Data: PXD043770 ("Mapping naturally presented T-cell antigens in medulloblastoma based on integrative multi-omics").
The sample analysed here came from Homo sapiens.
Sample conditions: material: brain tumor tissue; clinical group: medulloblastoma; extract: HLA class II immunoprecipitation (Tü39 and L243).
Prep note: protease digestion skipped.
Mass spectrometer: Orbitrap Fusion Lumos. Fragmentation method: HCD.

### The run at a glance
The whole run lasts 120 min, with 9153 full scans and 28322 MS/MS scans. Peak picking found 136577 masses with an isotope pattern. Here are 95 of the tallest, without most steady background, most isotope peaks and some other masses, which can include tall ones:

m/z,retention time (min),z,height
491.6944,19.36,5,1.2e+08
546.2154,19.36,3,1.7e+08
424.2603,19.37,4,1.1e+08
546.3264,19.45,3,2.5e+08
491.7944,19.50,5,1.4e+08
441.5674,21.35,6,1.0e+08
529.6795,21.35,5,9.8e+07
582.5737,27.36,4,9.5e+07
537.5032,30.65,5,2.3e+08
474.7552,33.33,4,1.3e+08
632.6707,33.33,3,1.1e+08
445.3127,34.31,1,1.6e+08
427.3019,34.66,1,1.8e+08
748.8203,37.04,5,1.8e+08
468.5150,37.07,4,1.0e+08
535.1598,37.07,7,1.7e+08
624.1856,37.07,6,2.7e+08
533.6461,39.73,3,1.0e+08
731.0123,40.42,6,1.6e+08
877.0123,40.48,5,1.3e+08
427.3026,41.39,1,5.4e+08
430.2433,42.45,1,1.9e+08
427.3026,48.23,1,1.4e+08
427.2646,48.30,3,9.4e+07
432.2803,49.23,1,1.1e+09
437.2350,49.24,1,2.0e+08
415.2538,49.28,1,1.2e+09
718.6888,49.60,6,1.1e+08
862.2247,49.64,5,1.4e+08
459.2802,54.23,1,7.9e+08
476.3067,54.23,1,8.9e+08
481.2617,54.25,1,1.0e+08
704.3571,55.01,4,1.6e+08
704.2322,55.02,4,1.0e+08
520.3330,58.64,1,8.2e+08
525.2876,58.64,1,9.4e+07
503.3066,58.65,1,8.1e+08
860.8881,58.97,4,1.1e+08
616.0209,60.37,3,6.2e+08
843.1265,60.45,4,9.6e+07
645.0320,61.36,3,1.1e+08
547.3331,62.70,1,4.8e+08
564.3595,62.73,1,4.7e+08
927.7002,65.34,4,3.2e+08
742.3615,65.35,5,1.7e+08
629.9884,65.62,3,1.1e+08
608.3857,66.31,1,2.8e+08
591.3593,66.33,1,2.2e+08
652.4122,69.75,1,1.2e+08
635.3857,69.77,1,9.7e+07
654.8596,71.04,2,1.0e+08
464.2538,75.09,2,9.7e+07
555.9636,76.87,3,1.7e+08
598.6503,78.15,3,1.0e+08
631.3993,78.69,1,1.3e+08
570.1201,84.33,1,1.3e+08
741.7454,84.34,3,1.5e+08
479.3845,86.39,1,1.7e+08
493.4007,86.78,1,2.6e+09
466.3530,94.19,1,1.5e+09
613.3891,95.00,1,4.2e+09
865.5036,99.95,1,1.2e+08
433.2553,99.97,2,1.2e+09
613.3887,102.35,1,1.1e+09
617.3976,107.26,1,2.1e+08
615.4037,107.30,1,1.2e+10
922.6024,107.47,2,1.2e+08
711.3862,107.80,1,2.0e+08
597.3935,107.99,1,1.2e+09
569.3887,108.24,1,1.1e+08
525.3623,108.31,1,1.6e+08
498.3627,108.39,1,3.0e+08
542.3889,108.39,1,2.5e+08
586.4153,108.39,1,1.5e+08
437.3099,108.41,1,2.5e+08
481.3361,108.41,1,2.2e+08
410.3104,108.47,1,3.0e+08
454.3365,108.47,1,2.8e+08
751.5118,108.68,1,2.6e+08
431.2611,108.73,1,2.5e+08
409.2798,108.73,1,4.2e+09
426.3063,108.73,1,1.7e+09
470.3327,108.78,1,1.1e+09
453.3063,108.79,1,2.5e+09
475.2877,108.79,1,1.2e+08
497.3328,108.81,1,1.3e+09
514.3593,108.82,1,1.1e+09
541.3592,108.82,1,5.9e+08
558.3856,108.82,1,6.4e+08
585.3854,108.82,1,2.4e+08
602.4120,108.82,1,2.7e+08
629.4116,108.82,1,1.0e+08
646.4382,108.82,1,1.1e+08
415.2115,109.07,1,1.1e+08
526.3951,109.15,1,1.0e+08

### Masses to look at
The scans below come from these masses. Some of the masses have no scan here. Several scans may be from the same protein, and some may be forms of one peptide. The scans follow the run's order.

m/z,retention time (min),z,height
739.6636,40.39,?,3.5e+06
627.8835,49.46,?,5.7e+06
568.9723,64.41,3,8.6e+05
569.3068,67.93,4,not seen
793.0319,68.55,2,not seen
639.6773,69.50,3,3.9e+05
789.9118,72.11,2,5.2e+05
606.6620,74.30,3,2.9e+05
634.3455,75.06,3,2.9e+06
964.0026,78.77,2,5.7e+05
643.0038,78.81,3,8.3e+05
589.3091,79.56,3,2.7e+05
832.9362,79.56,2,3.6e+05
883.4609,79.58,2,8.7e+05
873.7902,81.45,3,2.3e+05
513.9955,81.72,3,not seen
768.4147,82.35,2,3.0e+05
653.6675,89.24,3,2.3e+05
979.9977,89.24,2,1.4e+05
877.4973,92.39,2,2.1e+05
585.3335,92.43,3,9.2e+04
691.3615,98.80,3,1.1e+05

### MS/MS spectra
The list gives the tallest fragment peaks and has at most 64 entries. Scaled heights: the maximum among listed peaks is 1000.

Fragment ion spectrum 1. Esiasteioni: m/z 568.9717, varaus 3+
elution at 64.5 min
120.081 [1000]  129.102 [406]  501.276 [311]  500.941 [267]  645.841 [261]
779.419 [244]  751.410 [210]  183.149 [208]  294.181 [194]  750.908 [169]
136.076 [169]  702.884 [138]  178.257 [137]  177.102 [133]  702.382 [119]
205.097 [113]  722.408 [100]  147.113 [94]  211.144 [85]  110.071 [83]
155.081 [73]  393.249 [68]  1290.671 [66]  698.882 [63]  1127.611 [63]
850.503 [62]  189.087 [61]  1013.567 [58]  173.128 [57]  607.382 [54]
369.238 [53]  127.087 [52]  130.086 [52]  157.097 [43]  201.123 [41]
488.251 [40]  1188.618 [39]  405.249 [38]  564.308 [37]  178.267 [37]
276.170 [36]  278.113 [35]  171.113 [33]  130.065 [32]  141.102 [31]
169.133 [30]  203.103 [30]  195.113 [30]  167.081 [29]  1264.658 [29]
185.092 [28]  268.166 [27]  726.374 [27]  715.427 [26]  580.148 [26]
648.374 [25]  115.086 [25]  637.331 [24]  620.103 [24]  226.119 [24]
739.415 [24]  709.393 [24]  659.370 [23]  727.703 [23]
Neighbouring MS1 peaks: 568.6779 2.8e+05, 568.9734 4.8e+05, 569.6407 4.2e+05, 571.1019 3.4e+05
Candidate: FGPIYNYKDTIVFK
Estimated confidence: very high, 99%
From: C4b-binding protein alpha chain (C4BPA, P04003)
Fragment matches:
- imm F, 120.081
- int. GP-CO, 127.087
- y1-H2O, 129.102
- y1-NH3, 130.086
- imm Y, 136.076
- y1, 147.113
- int. GP, 155.081
- a2, 177.102
- int. PI-CO, 183.149
- b2, 205.097
- int. PI, 211.144
- int. GPI, 268.166
- y2-H2O, 276.170
- int. YN, 278.113
- y2, 294.181
- y3, 393.249
- int. PIYN, 488.251
- y12³⁺, 500.941
- y12³⁺ iso1, 501.276
- y9²⁺, 564.308
- y5, 607.382
- y10-NH3²⁺, 637.331
- y10²⁺, 645.841
- y11²⁺, 702.382
- y11²⁺ iso1, 702.884
- y6, 722.408
- y12²⁺, 750.908
- y12²⁺ iso1, 751.410
- y13²⁺, 779.419
- y7, 850.503
- y8, 1013.567
- y9, 1127.611
- y10, 1290.671

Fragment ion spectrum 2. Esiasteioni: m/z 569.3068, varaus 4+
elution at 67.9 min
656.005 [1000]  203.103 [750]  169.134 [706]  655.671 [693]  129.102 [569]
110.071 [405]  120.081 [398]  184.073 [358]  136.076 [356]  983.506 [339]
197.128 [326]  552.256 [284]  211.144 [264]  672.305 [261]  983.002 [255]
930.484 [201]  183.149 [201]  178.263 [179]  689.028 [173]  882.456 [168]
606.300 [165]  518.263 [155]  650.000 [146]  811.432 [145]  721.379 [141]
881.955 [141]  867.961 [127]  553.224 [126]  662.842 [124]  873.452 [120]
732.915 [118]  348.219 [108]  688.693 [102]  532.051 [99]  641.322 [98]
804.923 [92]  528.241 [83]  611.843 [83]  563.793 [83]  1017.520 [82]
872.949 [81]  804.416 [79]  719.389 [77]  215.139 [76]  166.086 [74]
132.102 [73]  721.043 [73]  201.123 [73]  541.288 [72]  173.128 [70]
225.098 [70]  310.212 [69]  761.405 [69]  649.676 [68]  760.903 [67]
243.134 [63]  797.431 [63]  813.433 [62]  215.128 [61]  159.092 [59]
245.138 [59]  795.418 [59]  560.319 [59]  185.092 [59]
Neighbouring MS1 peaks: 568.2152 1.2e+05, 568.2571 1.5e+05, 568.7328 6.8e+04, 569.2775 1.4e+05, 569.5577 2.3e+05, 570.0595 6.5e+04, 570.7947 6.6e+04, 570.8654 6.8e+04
Candidate: LPVPVIRWYDSHGLITSHPS
Estimated confidence: high, 90%
From: Cell adhesion molecule-related/down-regulated by oncogenes (CDON, Q4KMG0)
Fragment matches:
- imm H, 110.071
- imm Y, 136.076
- imm W, 159.092
- a2, 183.149
- y2-H2O, 185.092
- y2, 203.103
- b2, 211.144
- b3, 310.212
- y10²⁺, 518.263
- y5, 528.241
- y6, 641.322
- y17³⁺, 655.671
- y17³⁺ iso1, 656.005
- y18³⁺, 688.693
- y18³⁺ iso1, 689.028
- y19³⁺, 721.043
- y19³⁺ iso1, 721.379
- b13²⁺, 760.903
- b13²⁺ iso1, 761.405
- y8, 811.432
- y9-H2O, 930.484
- y17²⁺, 983.002
- y17²⁺ iso1, 983.506
- y10-H2O, 1017.520

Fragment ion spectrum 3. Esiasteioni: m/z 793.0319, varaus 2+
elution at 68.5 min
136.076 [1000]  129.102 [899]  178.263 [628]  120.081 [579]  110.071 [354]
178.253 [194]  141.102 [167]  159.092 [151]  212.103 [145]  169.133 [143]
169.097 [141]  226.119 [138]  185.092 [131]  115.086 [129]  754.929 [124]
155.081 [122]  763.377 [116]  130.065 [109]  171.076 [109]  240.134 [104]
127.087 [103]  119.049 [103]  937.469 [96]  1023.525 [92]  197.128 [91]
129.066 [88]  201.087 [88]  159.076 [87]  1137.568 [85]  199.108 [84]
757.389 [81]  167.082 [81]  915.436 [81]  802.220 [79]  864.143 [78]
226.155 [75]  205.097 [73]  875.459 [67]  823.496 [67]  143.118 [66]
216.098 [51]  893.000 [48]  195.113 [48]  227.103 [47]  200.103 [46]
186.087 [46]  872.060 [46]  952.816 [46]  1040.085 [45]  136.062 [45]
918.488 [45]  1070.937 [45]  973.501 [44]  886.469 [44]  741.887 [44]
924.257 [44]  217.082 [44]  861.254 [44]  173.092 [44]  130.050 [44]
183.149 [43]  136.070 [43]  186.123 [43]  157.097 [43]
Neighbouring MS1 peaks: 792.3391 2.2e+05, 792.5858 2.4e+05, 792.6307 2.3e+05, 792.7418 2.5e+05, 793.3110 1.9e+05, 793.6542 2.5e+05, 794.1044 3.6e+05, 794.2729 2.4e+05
Candidate: no reliable match

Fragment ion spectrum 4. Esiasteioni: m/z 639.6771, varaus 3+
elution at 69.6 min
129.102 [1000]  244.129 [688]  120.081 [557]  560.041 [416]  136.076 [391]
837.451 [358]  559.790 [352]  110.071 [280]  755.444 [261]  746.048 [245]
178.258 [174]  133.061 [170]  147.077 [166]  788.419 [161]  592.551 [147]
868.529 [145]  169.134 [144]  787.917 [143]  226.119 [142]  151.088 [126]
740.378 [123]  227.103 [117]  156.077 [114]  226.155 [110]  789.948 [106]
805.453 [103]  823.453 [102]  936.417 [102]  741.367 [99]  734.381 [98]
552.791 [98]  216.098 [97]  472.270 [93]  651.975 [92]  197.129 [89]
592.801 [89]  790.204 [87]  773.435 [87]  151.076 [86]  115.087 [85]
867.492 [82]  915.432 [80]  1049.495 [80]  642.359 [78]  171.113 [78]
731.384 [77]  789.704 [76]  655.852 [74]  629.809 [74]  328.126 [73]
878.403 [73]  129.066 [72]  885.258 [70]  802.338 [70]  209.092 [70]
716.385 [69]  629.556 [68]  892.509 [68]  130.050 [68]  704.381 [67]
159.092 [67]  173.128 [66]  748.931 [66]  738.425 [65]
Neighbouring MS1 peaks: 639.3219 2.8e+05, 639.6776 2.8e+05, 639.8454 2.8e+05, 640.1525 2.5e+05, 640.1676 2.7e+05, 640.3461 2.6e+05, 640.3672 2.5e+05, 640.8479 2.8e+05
Candidate: VPKAM[Oxidation]DYDLLLRLEPQ
Estimated confidence: very high, 99%
From: Laminin subunit beta-2 (LAMB2, P55268)
Fragment matches:
- y1-H2O, 129.066
- y1-NH3, 130.050
- imm Y, 136.076
- y1, 147.077
- a2, 169.134
- b2, 197.129
- y2-H2O, 226.119
- y2-NH3, 227.103
- y2, 244.129
- y5, 642.359
- b12²⁺, 716.385
- y6-NH3, 738.425
- y6, 755.444
- b14²⁺, 837.451
- y7, 868.529
- b8, 936.417
- b9, 1049.495

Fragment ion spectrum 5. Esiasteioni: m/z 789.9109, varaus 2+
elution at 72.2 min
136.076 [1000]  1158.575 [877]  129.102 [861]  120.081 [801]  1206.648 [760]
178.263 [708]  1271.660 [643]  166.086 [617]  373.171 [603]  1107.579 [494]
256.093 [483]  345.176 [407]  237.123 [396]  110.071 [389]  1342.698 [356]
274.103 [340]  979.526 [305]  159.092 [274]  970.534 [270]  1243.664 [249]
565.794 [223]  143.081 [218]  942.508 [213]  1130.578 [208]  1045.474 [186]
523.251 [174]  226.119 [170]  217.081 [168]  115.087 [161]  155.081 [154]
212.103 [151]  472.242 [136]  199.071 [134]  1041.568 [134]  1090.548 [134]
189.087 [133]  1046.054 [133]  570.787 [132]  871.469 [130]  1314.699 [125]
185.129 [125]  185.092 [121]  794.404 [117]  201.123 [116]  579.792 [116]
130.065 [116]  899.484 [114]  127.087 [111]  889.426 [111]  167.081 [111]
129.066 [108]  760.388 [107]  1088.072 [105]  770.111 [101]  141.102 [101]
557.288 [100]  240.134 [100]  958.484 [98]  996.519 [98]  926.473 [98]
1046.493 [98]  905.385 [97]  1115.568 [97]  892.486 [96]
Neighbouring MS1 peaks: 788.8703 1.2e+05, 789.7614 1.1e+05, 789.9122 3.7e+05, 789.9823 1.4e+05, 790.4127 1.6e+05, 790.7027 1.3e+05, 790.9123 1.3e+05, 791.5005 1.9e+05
Candidate: DTGVVQSDRSLIAAF
Estimated confidence: very high, 99%
From: Multiple epidermal growth factor-like domains protein 8 (MEGF8, Q7Z7M0)
Fragment matches:
- int. AA-CO, 115.087
- imm F, 120.081
- int. AA, 143.081
- y1, 166.086
- int. IA, 185.129
- a2, 189.087
- b2-H2O, 199.071
- int. SL, 201.123
- b2, 217.081
- y2, 237.123
- b3-H2O, 256.093
- b3, 274.103
- a4, 345.176
- b4, 373.171
- b5, 472.242
- b10²⁺, 523.251
- b11-H2O²⁺, 570.787
- b11²⁺, 579.792
- y8, 892.486
- y9, 979.526
- y10-NH3, 1090.548
- y10, 1107.579
- a11, 1130.578
- b11, 1158.575
- y11, 1206.648
- a12, 1243.664
- b12, 1271.660
- a13, 1314.699
- b13, 1342.698

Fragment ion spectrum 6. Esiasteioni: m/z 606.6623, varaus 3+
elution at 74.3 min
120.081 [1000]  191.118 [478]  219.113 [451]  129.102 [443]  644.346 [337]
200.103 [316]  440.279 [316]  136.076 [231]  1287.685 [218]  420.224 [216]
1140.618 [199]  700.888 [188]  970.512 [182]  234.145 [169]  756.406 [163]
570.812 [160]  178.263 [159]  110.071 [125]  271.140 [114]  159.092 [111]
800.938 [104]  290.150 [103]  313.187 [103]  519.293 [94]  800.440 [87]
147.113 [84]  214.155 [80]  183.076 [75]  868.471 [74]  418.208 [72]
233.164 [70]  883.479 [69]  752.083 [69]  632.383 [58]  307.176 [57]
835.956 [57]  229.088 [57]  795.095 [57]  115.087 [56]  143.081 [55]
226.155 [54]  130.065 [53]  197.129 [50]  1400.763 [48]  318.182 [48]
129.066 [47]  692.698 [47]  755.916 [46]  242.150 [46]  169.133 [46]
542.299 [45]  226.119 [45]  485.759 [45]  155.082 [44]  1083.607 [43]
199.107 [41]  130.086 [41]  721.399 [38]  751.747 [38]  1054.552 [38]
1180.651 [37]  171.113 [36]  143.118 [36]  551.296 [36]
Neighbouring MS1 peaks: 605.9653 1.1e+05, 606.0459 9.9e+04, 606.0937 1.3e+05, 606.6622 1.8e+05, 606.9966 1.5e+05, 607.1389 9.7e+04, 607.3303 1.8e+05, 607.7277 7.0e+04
Candidate: FAAQIFGLSNHLVWSK
Estimated confidence: very high, 99%
From: Bifunctional phosphoribosylaminoimidazole carboxylase/phosphoribosylaminoimidazole succinocarboxamide synthetase (PAICS, P22234)
Fragment matches:
- imm H, 110.071
- int. AA-CO, 115.087
- imm F, 120.081
- y1-H2O, 129.102
- y1-NH3, 130.086
- int. AA, 143.081
- int. GL-CO, 143.118
- y1, 147.113
- imm W, 159.092
- int. GL, 171.113
- a2, 191.118
- int. AQ, 200.103
- int. QI-CO, 214.155
- b2, 219.113
- y2, 234.145
- int. QI, 242.150
- int. AAQ, 271.140
- b3, 290.150
- int. AQI, 313.187
- int. IFG, 318.182
- b4, 418.208
- y3, 420.224
- y8²⁺, 485.759
- y4, 519.293
- y9²⁺, 542.299
- y10²⁺, 570.812
- y5, 632.383
- y11²⁺, 644.346
- y12²⁺, 700.888
- y13-H2O²⁺, 755.916
- y13-NH3²⁺, 756.406
- y14²⁺, 800.440
- y14²⁺ iso1, 800.938
- y15²⁺, 835.956
- y7, 883.479
- y8, 970.512
- y10, 1140.618
- y11, 1287.685
- y12, 1400.763

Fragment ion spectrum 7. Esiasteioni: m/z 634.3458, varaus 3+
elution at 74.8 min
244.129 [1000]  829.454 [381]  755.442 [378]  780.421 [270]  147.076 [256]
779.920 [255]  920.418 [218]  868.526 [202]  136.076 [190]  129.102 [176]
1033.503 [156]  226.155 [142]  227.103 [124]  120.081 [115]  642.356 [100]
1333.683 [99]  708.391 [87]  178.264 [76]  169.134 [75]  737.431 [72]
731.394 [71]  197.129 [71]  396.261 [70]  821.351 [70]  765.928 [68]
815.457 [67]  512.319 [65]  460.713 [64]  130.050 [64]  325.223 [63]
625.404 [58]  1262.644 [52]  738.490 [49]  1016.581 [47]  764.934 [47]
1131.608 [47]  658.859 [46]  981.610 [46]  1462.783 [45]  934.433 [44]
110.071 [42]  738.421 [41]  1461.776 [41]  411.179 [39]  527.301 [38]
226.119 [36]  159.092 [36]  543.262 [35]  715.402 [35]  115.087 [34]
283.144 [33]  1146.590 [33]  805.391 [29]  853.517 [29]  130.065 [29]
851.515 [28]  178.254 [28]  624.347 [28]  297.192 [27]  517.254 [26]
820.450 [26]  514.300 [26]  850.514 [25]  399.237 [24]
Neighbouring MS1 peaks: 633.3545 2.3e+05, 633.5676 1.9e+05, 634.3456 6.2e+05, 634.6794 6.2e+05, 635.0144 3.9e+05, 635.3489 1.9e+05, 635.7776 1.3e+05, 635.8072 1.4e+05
Against scan 4, this peptide measures about 15.99 Da lighter. Recurring here: scan 4's b2, y1, y2, y5, y6 and y7. Moved by the same mass, divided by the ion's charge: scan 4's b8 to 920.418, b9 to 1033.503, b12²⁺ to 708.391, b14²⁺ to 829.454.
Candidate: VPKAMDYDLLLRLEPQ
Estimated confidence: very high, 99%
From: Laminin subunit beta-2 (LAMB2, P55268)
Fragment matches:
- y1-NH3, 130.050
- imm Y, 136.076
- y1, 147.076
- a2, 169.134
- b2, 197.129
- y2-H2O, 226.119
- int. PK, 226.155
- y2-NH3, 227.103
- y2, 244.129
- int. PKA, 297.192
- b3, 325.223
- b4, 396.261
- int. RLE, 399.237
- b8²⁺, 460.713
- int. LRLE, 512.319
- b9²⁺, 517.254
- b5, 527.301
- int. PKAMD, 543.262
- y5-H2O, 624.347
- y5, 642.356
- b12²⁺, 708.391
- y6-H2O, 737.431
- y6-NH3, 738.421
- y6, 755.442
- b13²⁺, 764.934
- b7, 805.391
- b14-H2O²⁺, 820.450
- b14²⁺, 829.454
- y7-H2O, 850.514
- y7, 868.526
- b8, 920.418
- y8, 981.610
- b9, 1033.503
- b10, 1146.590

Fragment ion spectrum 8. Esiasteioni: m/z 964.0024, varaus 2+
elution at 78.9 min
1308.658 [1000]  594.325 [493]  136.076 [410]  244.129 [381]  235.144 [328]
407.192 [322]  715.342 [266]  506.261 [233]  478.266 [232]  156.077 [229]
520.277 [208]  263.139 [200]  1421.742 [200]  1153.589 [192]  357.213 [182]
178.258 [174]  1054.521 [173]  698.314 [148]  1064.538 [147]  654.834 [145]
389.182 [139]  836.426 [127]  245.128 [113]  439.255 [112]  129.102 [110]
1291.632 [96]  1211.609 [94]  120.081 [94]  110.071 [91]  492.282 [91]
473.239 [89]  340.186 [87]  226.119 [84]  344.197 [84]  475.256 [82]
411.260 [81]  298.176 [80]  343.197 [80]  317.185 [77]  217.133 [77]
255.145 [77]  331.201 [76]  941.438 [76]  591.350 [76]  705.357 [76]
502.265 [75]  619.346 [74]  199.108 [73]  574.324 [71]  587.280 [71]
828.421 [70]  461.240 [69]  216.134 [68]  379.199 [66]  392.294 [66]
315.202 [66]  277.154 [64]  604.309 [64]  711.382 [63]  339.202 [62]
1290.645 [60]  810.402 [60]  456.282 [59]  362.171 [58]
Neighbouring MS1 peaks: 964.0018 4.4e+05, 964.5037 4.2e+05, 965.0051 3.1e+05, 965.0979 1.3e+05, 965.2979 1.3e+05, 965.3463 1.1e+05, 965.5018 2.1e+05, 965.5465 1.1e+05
Candidate: YVSGVLPFVENQPELVH
Estimated confidence: very high, 99%
From: Ankyrin repeat domain-containing protein 46 (ANKRD46, Q86W74)
Fragment matches:
- imm H, 110.071
- imm F, 120.081
- imm Y, 136.076
- y1, 156.077
- int. QP, 226.119
- a2, 235.144
- int. VSG, 244.129
- b2-H2O, 245.128
- y2, 255.145
- b2, 263.139
- int. PEL, 340.186
- int. VSGV, 343.197
- int. PFV, 344.197
- int. SGVL, 357.213
- a4, 379.199
- b4-H2O, 389.182
- b4, 407.192
- int. PELV, 439.255
- int. PFVE, 473.239
- a5, 478.266
- b5, 506.261
- int. PFVEN, 587.280
- a6, 591.350
- y5, 594.325
- b6, 619.346
- y11²⁺, 654.834
- y6-NH3, 705.357
- int. PFVENQ, 715.342
- y7, 836.426
- y9, 1064.538
- y10, 1211.609
- y11-H2O, 1290.645
- y11-NH3, 1291.632
- y11, 1308.658
- y12, 1421.742

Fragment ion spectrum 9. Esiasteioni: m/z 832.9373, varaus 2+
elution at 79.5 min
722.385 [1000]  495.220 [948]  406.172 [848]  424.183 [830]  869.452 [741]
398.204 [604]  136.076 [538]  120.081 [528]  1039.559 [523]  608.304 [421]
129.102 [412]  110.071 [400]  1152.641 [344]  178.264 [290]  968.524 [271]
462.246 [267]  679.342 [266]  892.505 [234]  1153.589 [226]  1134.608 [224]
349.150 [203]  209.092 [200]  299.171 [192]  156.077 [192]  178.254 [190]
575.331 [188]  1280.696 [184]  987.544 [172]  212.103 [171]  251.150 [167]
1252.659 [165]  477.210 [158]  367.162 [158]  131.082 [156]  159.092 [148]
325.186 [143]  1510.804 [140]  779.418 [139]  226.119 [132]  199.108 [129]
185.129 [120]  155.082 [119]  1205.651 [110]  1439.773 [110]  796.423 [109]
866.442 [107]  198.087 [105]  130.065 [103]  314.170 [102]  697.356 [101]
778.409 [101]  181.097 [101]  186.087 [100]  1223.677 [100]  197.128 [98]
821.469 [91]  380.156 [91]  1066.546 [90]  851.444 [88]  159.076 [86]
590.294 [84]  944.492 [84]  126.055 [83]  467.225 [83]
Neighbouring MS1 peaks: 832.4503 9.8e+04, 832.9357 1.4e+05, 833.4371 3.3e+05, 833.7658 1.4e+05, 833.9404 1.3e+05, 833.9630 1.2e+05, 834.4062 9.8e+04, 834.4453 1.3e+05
Candidate: EPGTGALAVFPNIHLE
Estimated confidence: very high, 99%
From: Calsyntenin-1 (CLSTN1, O94985)
Fragment matches:
- imm H, 110.071
- imm F, 120.081
- int. GT-CO, 131.082
- int. PG, 155.082
- int. GT, 159.076
- a2, 199.108
- b2-H2O, 209.092
- int. PN, 212.103
- int. IH, 251.150
- int. PNI, 325.186
- b4-H2O, 367.162
- y3, 398.204
- b5-H2O, 424.183
- int. PNIH, 462.246
- b6-H2O, 495.220
- int. PNIHL, 575.331
- b7-H2O, 608.304
- b8-H2O, 679.342
- b8, 697.356
- y6, 722.385
- b9-H2O, 778.409
- b9, 796.423
- y7-H2O, 851.444
- y7, 869.452
- y8, 968.524
- y9, 1039.559
- y10, 1152.641
- y11, 1223.677
- y12, 1280.696
Probable co-eluting peptide: LAEFAFSLYRQLAH (2+), giving y1 156.077, b2 185.129, b3 314.170, y8 987.544, y9 1134.608, y10 1205.651, b12 1439.773, b13 1510.804

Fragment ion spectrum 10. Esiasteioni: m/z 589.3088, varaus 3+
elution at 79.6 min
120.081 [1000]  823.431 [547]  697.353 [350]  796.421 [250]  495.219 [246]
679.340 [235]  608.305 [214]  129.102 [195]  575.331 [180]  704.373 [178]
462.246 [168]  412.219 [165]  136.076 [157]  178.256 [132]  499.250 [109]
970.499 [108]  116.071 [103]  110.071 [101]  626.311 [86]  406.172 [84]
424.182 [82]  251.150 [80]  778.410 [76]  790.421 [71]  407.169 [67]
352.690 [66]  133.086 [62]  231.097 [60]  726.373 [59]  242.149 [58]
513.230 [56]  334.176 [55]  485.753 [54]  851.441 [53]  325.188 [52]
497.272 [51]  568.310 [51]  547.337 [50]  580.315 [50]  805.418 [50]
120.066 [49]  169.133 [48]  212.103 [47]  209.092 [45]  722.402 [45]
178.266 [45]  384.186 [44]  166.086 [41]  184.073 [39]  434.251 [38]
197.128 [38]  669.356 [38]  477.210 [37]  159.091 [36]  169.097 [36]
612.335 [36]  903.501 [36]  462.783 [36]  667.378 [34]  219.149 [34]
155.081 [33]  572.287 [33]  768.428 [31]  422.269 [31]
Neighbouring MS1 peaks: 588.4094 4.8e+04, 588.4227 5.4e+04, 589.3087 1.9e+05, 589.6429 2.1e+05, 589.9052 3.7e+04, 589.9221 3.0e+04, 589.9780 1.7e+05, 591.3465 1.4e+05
Against scan 9, this peptide measures about 101.04 Da heavier. Shared peaks include scan 9's b8 and b9. Shifted by that mass: that scan's y3 to 499.250 (y4 here), y6 to 823.431 (y7 here), y7 to 970.499 (y8 here).
Candidate: EPGTGALAVFPNIHLET
Estimated confidence: very high, 99%
From: Calsyntenin-1 (CLSTN1, O94985)
Fragment matches:
- imm H, 110.071
- y1, 120.066
- imm F, 120.081
- int. PG, 155.081
- b2-H2O, 209.092
- int. PN, 212.103
- y2-H2O, 231.097
- int. GAL, 242.149
- int. IH, 251.150
- int. PNI, 325.188
- int. PGTGA, 384.186
- y7²⁺, 412.219
- b5-H2O, 424.182
- int. PNIH, 462.246
- y8²⁺, 485.753
- b6-H2O, 495.219
- int. PGTGAL, 497.272
- y4, 499.250
- b6, 513.230
- int. PNIHL, 575.331
- b7-H2O, 608.305
- y5, 612.335
- b7, 626.311
- a8, 669.356
- b8-H2O, 679.340
- b8, 697.353
- int. PNIHLE, 704.373
- y6, 726.373
- a9, 768.428
- b9-H2O, 778.410
- b9, 796.421
- y7-H2O, 805.418
- y7, 823.431
- y8, 970.499

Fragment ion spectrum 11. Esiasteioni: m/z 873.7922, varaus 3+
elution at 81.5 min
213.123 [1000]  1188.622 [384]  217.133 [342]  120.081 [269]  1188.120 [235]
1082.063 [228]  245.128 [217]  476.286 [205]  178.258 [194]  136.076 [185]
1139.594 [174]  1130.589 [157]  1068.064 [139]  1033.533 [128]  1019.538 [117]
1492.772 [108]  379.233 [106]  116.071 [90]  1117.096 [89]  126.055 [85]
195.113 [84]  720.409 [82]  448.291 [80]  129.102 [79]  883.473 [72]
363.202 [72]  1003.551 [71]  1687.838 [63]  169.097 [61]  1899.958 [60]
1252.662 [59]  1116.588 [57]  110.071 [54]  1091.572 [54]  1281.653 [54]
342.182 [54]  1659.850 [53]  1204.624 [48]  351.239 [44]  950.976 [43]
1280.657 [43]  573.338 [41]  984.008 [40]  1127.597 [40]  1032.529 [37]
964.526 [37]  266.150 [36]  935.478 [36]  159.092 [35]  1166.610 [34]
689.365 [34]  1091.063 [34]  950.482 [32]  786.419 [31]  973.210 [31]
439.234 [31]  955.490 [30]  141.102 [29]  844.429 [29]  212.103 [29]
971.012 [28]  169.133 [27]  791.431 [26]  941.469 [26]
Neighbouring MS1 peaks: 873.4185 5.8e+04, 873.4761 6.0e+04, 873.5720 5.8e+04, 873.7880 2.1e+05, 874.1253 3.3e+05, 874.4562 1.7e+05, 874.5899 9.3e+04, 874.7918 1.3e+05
Candidate: FPPPPALPFYPASAYPRHFGPVPP
Estimated confidence: high, 90%
From: Constitutive coactivator of PPAR-gamma-like protein 1 (FAM120A, Q9NZB2)
Fragment matches:
- imm H, 110.071
- y1, 116.071
- imm F, 120.081
- imm Y, 136.076
- int. PA-CO, 141.102
- int. PA, 169.097
- y2-H2O, 195.113
- y2, 213.123
- a2, 217.133
- b2, 245.128
- int. PPA, 266.150
- b3, 342.182
- int. PPPA, 363.202
- int. PPAL, 379.233
- b4, 439.234
- int. PPPAL, 476.286
- int. PPPPAL, 573.338
- int. PALPFY, 689.365
- b7, 720.409
- y17-H2O²⁺, 941.469
- y17²⁺, 950.482
- y17²⁺ iso1, 950.976
- b9, 964.526
- y9, 1003.551
- y19-H2O²⁺, 1033.533
- y20-H2O²⁺, 1082.063
- y20²⁺, 1091.063
- y20²⁺ iso1, 1091.572
- b10, 1127.597
- y21-H2O²⁺, 1130.589
- y21²⁺, 1139.594
- y10, 1166.610
- y22²⁺, 1188.120
- y22²⁺ iso1, 1188.622
- y14, 1492.772
- y17, 1899.958

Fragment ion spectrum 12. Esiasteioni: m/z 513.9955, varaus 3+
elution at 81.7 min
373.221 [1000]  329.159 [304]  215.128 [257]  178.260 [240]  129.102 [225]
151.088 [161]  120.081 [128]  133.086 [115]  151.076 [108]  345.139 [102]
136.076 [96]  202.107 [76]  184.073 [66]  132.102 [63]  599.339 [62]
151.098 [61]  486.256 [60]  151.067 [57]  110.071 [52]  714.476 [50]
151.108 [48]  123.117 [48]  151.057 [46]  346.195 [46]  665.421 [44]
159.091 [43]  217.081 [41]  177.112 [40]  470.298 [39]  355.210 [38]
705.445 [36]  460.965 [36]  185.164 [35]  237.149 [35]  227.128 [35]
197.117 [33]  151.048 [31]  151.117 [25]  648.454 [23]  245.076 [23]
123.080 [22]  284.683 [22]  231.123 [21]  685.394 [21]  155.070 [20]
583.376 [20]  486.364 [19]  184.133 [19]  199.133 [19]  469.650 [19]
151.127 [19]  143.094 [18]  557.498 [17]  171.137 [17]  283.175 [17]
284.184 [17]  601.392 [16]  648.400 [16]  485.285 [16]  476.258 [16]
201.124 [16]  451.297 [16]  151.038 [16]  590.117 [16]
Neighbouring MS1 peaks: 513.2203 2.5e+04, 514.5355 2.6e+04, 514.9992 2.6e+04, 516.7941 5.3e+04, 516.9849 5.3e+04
Candidate: DEKLIKVLDKLLL
Estimated confidence: high, 90%
From: Serrate RNA effector molecule homolog (SRRT, Q9BXP5)
Fragment matches:
- y1, 132.102
- a2, 217.081
- b2, 245.076
- b8²⁺, 470.298
- b4, 486.256
- y4, 486.364
- y5-H2O, 583.376
- b5, 599.339
- y5, 601.392
- b11²⁺, 648.400
- y11²⁺, 648.454
- y6, 714.476

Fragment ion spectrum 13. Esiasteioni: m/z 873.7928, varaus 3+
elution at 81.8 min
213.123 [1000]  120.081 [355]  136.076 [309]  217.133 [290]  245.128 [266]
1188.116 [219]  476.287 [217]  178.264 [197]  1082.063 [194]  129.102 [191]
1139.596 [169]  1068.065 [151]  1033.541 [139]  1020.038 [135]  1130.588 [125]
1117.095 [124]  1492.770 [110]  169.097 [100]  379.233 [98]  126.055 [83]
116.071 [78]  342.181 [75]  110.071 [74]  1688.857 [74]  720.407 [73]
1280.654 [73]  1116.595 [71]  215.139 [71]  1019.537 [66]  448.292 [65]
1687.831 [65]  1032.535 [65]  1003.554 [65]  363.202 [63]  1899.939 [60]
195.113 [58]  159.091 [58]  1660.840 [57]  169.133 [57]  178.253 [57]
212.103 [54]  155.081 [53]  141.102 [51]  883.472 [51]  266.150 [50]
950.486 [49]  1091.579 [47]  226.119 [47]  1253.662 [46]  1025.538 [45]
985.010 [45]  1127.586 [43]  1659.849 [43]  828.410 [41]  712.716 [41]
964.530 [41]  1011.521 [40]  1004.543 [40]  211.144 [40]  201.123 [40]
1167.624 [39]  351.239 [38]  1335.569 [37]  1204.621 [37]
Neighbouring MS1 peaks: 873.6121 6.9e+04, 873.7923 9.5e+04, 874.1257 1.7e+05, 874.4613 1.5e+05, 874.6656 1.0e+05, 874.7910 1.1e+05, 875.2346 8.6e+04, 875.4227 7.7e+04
The same precursor as scan 11 and at about the same time. The peaks in common include scan 11's y1, y2, y9, y14, y17, y17²⁺, y21²⁺ and y22²⁺.
Candidate: FPPPPALPFYPASAYPRHFGPVPP
Estimated confidence: high, 90%
From: Constitutive coactivator of PPAR-gamma-like protein 1 (FAM120A, Q9NZB2)
Fragment matches:
- imm H, 110.071
- y1, 116.071
- imm F, 120.081
- imm Y, 136.076
- int. PA-CO, 141.102
- int. GP, 155.081
- int. PA, 169.097
- y2-H2O, 195.113
- int. LP, 211.144
- y2, 213.123
- a2, 217.133
- b2, 245.128
- int. PPA, 266.150
- b3, 342.181
- int. PPPA, 363.202
- int. PPAL, 379.233
- int. PPPAL, 476.287
- b7, 720.407
- y15²⁺, 828.410
- y17²⁺, 950.486
- b9, 964.530
- y9, 1003.554
- y19-H2O²⁺, 1033.541
- y20-H2O²⁺, 1082.063
- b10, 1127.586
- y21-H2O²⁺, 1130.588
- y21²⁺, 1139.596
- y22²⁺, 1188.116
- y14, 1492.770
- y17, 1899.939

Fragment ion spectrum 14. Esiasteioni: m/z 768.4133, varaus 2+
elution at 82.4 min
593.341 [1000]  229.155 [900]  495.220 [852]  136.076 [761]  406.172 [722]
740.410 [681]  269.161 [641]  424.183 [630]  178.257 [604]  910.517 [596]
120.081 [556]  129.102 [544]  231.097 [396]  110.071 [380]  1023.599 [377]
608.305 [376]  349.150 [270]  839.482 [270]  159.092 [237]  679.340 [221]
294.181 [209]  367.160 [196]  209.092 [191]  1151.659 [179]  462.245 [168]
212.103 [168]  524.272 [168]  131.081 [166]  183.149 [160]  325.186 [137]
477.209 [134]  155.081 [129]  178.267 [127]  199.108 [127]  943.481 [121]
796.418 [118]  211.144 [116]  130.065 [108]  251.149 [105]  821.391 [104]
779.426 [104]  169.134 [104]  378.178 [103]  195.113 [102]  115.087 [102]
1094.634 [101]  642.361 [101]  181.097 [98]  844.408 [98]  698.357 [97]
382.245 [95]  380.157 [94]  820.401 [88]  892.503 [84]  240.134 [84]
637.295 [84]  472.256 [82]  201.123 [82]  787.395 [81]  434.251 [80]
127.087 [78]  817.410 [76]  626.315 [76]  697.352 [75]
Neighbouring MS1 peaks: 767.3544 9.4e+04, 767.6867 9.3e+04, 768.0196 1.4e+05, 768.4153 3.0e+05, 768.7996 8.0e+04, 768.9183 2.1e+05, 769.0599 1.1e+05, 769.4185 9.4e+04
Against scan 9, this peptide measures about 129.05 Da lighter. Shared peaks include that scan's b8 and b9. Moved by the same mass: scan 9's y3 to 269.161 (y2 here), y6 to 593.341 (y5 here), y7 to 740.410 (y6 here), y8 to 839.482 (y7 here), y9 to 910.517 (y8 here).
Candidate: EPGTGALAVFPNIHL
Estimated confidence: very high, 99%
From: Calsyntenin-1 (CLSTN1, O94985)
Fragment matches:
- imm H, 110.071
- imm F, 120.081
- int. PG-CO, 127.087
- int. PG, 155.081
- a2, 199.108
- b2-H2O, 209.092
- int. PN, 212.103
- y2-H2O, 251.149
- y2, 269.161
- int. PNI, 325.186
- b4-H2O, 367.160
- y3, 382.245
- b5-H2O, 424.183
- int. PNIH, 462.245
- int. FPNI, 472.256
- b6-H2O, 495.220
- y5, 593.341
- b7-H2O, 608.305
- b7, 626.315
- b8-H2O, 679.340
- b8, 697.352
- y6, 740.410
- b9, 796.418
- y7, 839.482
- y8, 910.517
- b10, 943.481
- y9, 1023.599
- y10, 1094.634
- y11, 1151.659

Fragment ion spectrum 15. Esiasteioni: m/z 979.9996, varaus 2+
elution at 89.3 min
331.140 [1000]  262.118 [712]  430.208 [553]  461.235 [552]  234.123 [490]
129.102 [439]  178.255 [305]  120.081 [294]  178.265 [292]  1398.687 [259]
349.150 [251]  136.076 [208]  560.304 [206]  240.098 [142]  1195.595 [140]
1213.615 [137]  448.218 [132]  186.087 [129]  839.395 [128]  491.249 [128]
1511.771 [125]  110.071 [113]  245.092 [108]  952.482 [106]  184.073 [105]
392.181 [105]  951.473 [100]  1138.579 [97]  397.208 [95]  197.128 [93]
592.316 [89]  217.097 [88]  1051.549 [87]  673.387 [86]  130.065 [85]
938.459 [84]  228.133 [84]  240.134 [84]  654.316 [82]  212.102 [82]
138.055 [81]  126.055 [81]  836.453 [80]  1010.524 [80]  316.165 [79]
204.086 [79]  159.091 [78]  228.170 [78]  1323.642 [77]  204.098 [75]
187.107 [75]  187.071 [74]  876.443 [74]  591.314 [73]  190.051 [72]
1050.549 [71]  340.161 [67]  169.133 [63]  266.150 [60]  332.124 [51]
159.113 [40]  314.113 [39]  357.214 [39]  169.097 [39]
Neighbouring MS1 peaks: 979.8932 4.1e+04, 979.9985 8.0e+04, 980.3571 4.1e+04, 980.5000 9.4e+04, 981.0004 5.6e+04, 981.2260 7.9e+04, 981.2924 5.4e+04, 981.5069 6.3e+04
Candidate: NFSVIGQYVDYLVKEQG
Estimated confidence: very high, 99%
From: N-acetylneuraminate lyase (NPL, Q9BXD5)
Fragment matches:
- imm F, 120.081
- imm Y, 136.076
- int. SV-CO, 159.113
- int. SV-H2O, 169.097
- y2-H2O, 186.087
- y2-NH3, 187.071
- int. SV, 187.107
- y2, 204.098
- int. VK, 228.170
- a2, 234.123
- b2-NH3, 245.092
- b2, 262.118
- b3-H2O, 331.140
- b3-NH3, 332.124
- b3, 349.150
- int. VKE, 357.214
- int. DYL, 392.181
- b4-H2O, 430.208
- b4, 448.218
- y4, 461.235
- int. VDYL, 491.249
- y5, 560.304
- y6, 673.387
- y7, 836.453
- y8, 951.473
- y8 iso1, 952.482
- y9, 1050.549
- y9 iso1, 1051.549
- y10-H2O, 1195.595
- y10, 1213.615
- y12, 1398.687
- y13, 1511.771

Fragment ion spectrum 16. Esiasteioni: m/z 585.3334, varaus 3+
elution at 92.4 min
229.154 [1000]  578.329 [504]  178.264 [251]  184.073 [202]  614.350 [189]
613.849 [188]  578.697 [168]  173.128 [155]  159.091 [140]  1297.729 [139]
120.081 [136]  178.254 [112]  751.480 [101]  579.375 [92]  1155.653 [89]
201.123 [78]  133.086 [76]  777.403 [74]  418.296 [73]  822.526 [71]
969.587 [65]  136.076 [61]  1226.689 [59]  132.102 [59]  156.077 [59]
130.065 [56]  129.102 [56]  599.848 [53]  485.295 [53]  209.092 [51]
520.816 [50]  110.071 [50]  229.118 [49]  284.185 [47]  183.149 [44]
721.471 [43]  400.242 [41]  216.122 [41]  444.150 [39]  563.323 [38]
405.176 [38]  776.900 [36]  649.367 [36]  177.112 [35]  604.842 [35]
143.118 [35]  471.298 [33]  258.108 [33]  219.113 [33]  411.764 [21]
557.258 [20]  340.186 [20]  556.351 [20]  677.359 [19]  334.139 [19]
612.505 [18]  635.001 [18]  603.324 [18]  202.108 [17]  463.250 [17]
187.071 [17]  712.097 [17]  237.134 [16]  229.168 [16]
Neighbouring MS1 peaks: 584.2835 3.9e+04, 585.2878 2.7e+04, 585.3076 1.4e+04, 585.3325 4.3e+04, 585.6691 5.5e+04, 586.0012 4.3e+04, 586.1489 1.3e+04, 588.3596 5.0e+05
Candidate: TPLARIVAFADAAVEPI
Estimated confidence: very high, 99%
From: Acetyl-CoA acetyltransferase, mitochondrial (ACAT1, P24752)
Fragment matches:
- imm F, 120.081
- y1, 132.102
- int. AD, 187.071
- int. VE-CO, 201.123
- int. AF, 219.113
- int. VE, 229.118
- y2, 229.154
- int. ADA, 258.108
- int. FAD, 334.139
- y3-H2O, 340.186
- int. AFAD, 405.176
- b8²⁺, 411.764
- b9²⁺, 485.295
- b10²⁺, 520.816
- b11²⁺, 578.329
- b12-H2O²⁺, 604.842
- b12²⁺, 613.849
- b12²⁺ iso1, 614.350
- b13²⁺, 649.367
- b7, 751.480
- b8, 822.526
- b9, 969.587
- b11, 1155.653
- b12, 1226.689
- b13, 1297.729

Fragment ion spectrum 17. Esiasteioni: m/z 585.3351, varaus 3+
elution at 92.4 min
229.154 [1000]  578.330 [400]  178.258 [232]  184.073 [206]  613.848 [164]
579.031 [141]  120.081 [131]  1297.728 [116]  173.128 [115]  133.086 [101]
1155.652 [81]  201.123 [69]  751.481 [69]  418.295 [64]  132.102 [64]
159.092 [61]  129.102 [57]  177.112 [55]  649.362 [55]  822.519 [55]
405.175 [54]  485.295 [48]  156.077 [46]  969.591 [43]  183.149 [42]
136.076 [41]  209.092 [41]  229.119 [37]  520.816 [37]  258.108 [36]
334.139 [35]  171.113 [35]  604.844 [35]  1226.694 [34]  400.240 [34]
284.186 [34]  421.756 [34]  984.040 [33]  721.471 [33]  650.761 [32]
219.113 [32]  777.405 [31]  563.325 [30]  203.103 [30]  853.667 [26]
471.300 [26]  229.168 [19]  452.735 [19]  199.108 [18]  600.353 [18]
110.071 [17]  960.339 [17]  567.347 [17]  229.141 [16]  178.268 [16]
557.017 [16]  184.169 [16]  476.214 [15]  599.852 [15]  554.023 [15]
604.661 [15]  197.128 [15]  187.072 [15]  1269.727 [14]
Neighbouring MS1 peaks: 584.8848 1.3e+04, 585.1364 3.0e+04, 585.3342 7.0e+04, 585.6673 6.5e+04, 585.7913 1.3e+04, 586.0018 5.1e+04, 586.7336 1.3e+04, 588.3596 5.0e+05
The same precursor as scan 16 and at about the same time. Shared peaks include that scan's b11, b11²⁺, b12, b12²⁺, b13, b13²⁺, y1 and y2.
Candidate: TPLARIVAFADAAVEPI
Estimated confidence: very high, 99%
From: Acetyl-CoA acetyltransferase, mitochondrial (ACAT1, P24752)
Fragment matches:
- imm F, 120.081
- y1, 132.102
- a2, 171.113
- int. AD, 187.072
- b2, 199.108
- int. VE-CO, 201.123
- int. AF, 219.113
- int. VE, 229.119
- y2, 229.154
- int. ADA, 258.108
- int. FAD, 334.139
- int. AFAD, 405.175
- b9²⁺, 485.295
- b10²⁺, 520.816
- b11²⁺, 578.330
- b12-H2O²⁺, 604.844
- b12²⁺, 613.848
- b13²⁺, 649.362
- b7, 751.481
- b8, 822.519
- b9, 969.591
- b11, 1155.652
- b12, 1226.694
- a13, 1269.727
- b13, 1297.728

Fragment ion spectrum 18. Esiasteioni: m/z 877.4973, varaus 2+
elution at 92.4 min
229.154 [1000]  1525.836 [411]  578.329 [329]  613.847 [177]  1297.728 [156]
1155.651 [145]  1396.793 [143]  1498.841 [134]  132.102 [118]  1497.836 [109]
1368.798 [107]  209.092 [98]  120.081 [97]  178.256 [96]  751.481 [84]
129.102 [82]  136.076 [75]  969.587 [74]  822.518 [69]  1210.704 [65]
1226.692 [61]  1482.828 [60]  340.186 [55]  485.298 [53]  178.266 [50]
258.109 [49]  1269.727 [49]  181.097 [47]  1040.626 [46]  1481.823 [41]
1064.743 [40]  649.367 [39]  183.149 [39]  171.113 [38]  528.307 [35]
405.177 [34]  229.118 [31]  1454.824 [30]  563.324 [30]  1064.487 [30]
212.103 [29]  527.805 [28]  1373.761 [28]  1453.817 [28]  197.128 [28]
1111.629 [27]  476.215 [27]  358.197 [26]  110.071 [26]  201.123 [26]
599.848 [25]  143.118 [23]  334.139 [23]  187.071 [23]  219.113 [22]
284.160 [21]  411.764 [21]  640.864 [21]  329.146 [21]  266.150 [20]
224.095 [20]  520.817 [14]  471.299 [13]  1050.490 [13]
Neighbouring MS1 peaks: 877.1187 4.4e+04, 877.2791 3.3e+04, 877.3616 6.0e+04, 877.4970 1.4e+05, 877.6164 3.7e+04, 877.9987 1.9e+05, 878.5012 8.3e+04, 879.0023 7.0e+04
The same neutral mass as scan 16, in a different charge state and at about the same time. Recurring here: scan 16's b11, b11²⁺, b12, b12²⁺, b13, b13²⁺, y1 and y2.
Candidate: TPLARIVAFADAAVEPI
Estimated confidence: very high, 99%
From: Acetyl-CoA acetyltransferase, mitochondrial (ACAT1, P24752)
Fragment matches:
- imm F, 120.081
- y1, 132.102
- a2, 171.113
- b2-H2O, 181.097
- int. AD, 187.071
- int. VE-CO, 201.123
- int. AF, 219.113
- int. VE, 229.118
- y2, 229.154
- int. ADA, 258.109
- int. ADAA, 329.146
- int. FAD, 334.139
- y3-H2O, 340.186
- y3, 358.197
- int. AFAD, 405.177
- b8²⁺, 411.764
- b9²⁺, 485.298
- b10²⁺, 520.817
- y5, 528.307
- b11²⁺, 578.329
- b12²⁺, 613.847
- b13²⁺, 649.367
- b7, 751.481
- b8, 822.518
- b9, 969.587
- b10, 1040.626
- b11, 1155.651
- b12, 1226.692
- a13, 1269.727
- b13, 1297.728
- a14, 1368.798
- b14, 1396.793
- a15, 1497.836
- a15 iso1, 1498.841
- b15, 1525.836

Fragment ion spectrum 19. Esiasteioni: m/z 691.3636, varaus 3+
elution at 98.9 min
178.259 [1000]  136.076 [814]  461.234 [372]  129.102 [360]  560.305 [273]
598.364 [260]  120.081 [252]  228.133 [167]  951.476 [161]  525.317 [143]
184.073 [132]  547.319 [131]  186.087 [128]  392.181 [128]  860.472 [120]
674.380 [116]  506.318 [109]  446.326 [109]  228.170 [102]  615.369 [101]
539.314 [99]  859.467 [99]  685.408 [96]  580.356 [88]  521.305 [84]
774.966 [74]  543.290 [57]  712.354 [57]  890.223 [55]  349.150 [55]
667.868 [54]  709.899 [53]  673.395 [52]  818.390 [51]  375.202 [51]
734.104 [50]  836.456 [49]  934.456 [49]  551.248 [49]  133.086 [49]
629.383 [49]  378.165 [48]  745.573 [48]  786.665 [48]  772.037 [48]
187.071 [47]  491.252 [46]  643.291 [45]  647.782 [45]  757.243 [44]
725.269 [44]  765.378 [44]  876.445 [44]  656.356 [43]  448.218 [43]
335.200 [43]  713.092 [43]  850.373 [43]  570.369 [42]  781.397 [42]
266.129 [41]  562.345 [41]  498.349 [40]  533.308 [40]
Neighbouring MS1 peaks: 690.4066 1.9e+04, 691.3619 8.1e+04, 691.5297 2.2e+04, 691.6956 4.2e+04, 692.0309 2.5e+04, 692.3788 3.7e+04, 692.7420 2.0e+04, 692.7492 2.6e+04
Against scan 15, the neutral mass is about 113.08 Da heavier. Recurring here: that scan's y4, y5, y6, y7 and y8. Moved by the same mass: that scan's b2 to 375.202 (b3 here).
Candidate: INFSVIGQYVDYLVKEQG
Estimated confidence: very high, 99%
From: N-acetylneuraminate lyase (NPL, Q9BXD5)
Fragment matches:
- imm F, 120.081
- imm Y, 136.076
- y2-H2O, 186.087
- y2-NH3, 187.071
- b2, 228.133
- int. NFS, 349.150
- b3, 375.202
- int. YVD, 378.165
- int. DYL, 392.181
- int. NFSV, 448.218
- y4, 461.234
- int. VDYL, 491.252
- b5-H2O, 543.290
- y5, 560.305
- y6-NH3, 656.356
- y6, 673.395
- b6, 674.380
- y7, 836.456
- b8, 859.467
- y8-NH3, 934.456
- y8, 951.476

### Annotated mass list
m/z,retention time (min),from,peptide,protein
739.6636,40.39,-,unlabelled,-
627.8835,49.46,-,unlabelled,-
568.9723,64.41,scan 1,FGPIYNYKDTIVFK,C4BPA
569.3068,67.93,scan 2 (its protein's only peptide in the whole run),LPVPVIRWYDSHGLITSHPS,CDON (rests on one peptide)
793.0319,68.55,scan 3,unlabelled,-
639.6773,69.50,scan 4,VPKAM[Oxidation]DYDLLLRLEPQ,LAMB2
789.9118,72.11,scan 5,DTGVVQSDRSLIAAF,MEGF8
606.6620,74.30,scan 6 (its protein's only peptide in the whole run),FAAQIFGLSNHLVWSK,PAICS (rests on one peptide)
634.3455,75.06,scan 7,VPKAMDYDLLLRLEPQ,LAMB2
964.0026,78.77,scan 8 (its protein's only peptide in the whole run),YVSGVLPFVENQPELVH,ANKRD46 (rests on one peptide)
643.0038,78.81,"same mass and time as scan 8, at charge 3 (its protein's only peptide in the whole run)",YVSGVLPFVENQPELVH,ANKRD46 (rests on one peptide)
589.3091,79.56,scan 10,EPGTGALAVFPNIHLET,CLSTN1
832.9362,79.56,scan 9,EPGTGALAVFPNIHLE,CLSTN1
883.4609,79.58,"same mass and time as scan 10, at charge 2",EPGTGALAVFPNIHLET,CLSTN1
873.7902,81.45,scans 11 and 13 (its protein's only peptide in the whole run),FPPPPALPFYPASAYPRHFGPVPP,FAM120A (rests on one peptide)
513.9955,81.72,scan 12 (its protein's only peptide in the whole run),DEKLIKVLDKLLL,SRRT (rests on one peptide)
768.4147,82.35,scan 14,EPGTGALAVFPNIHL,CLSTN1
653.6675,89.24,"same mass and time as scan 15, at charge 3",NFSVIGQYVDYLVKEQG,NPL
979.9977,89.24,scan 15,NFSVIGQYVDYLVKEQG,NPL
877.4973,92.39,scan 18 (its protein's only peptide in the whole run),TPLARIVAFADAAVEPI,ACAT1 (rests on one peptide)
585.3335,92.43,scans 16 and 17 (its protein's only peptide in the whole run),TPLARIVAFADAAVEPI,ACAT1 (rests on one peptide)
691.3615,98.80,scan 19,INFSVIGQYVDYLVKEQG,NPL

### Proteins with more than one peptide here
- Scans 9, 10 and 14: 3 peptides of Calsyntenin-1 (CLSTN1, O94985). These scans cover residues 275-291 of its 981 residues.
- Scans 15 and 19: 2 peptides of N-acetylneuraminate lyase (NPL, Q9BXD5). These scans cover residues 25-42 of its 320 residues.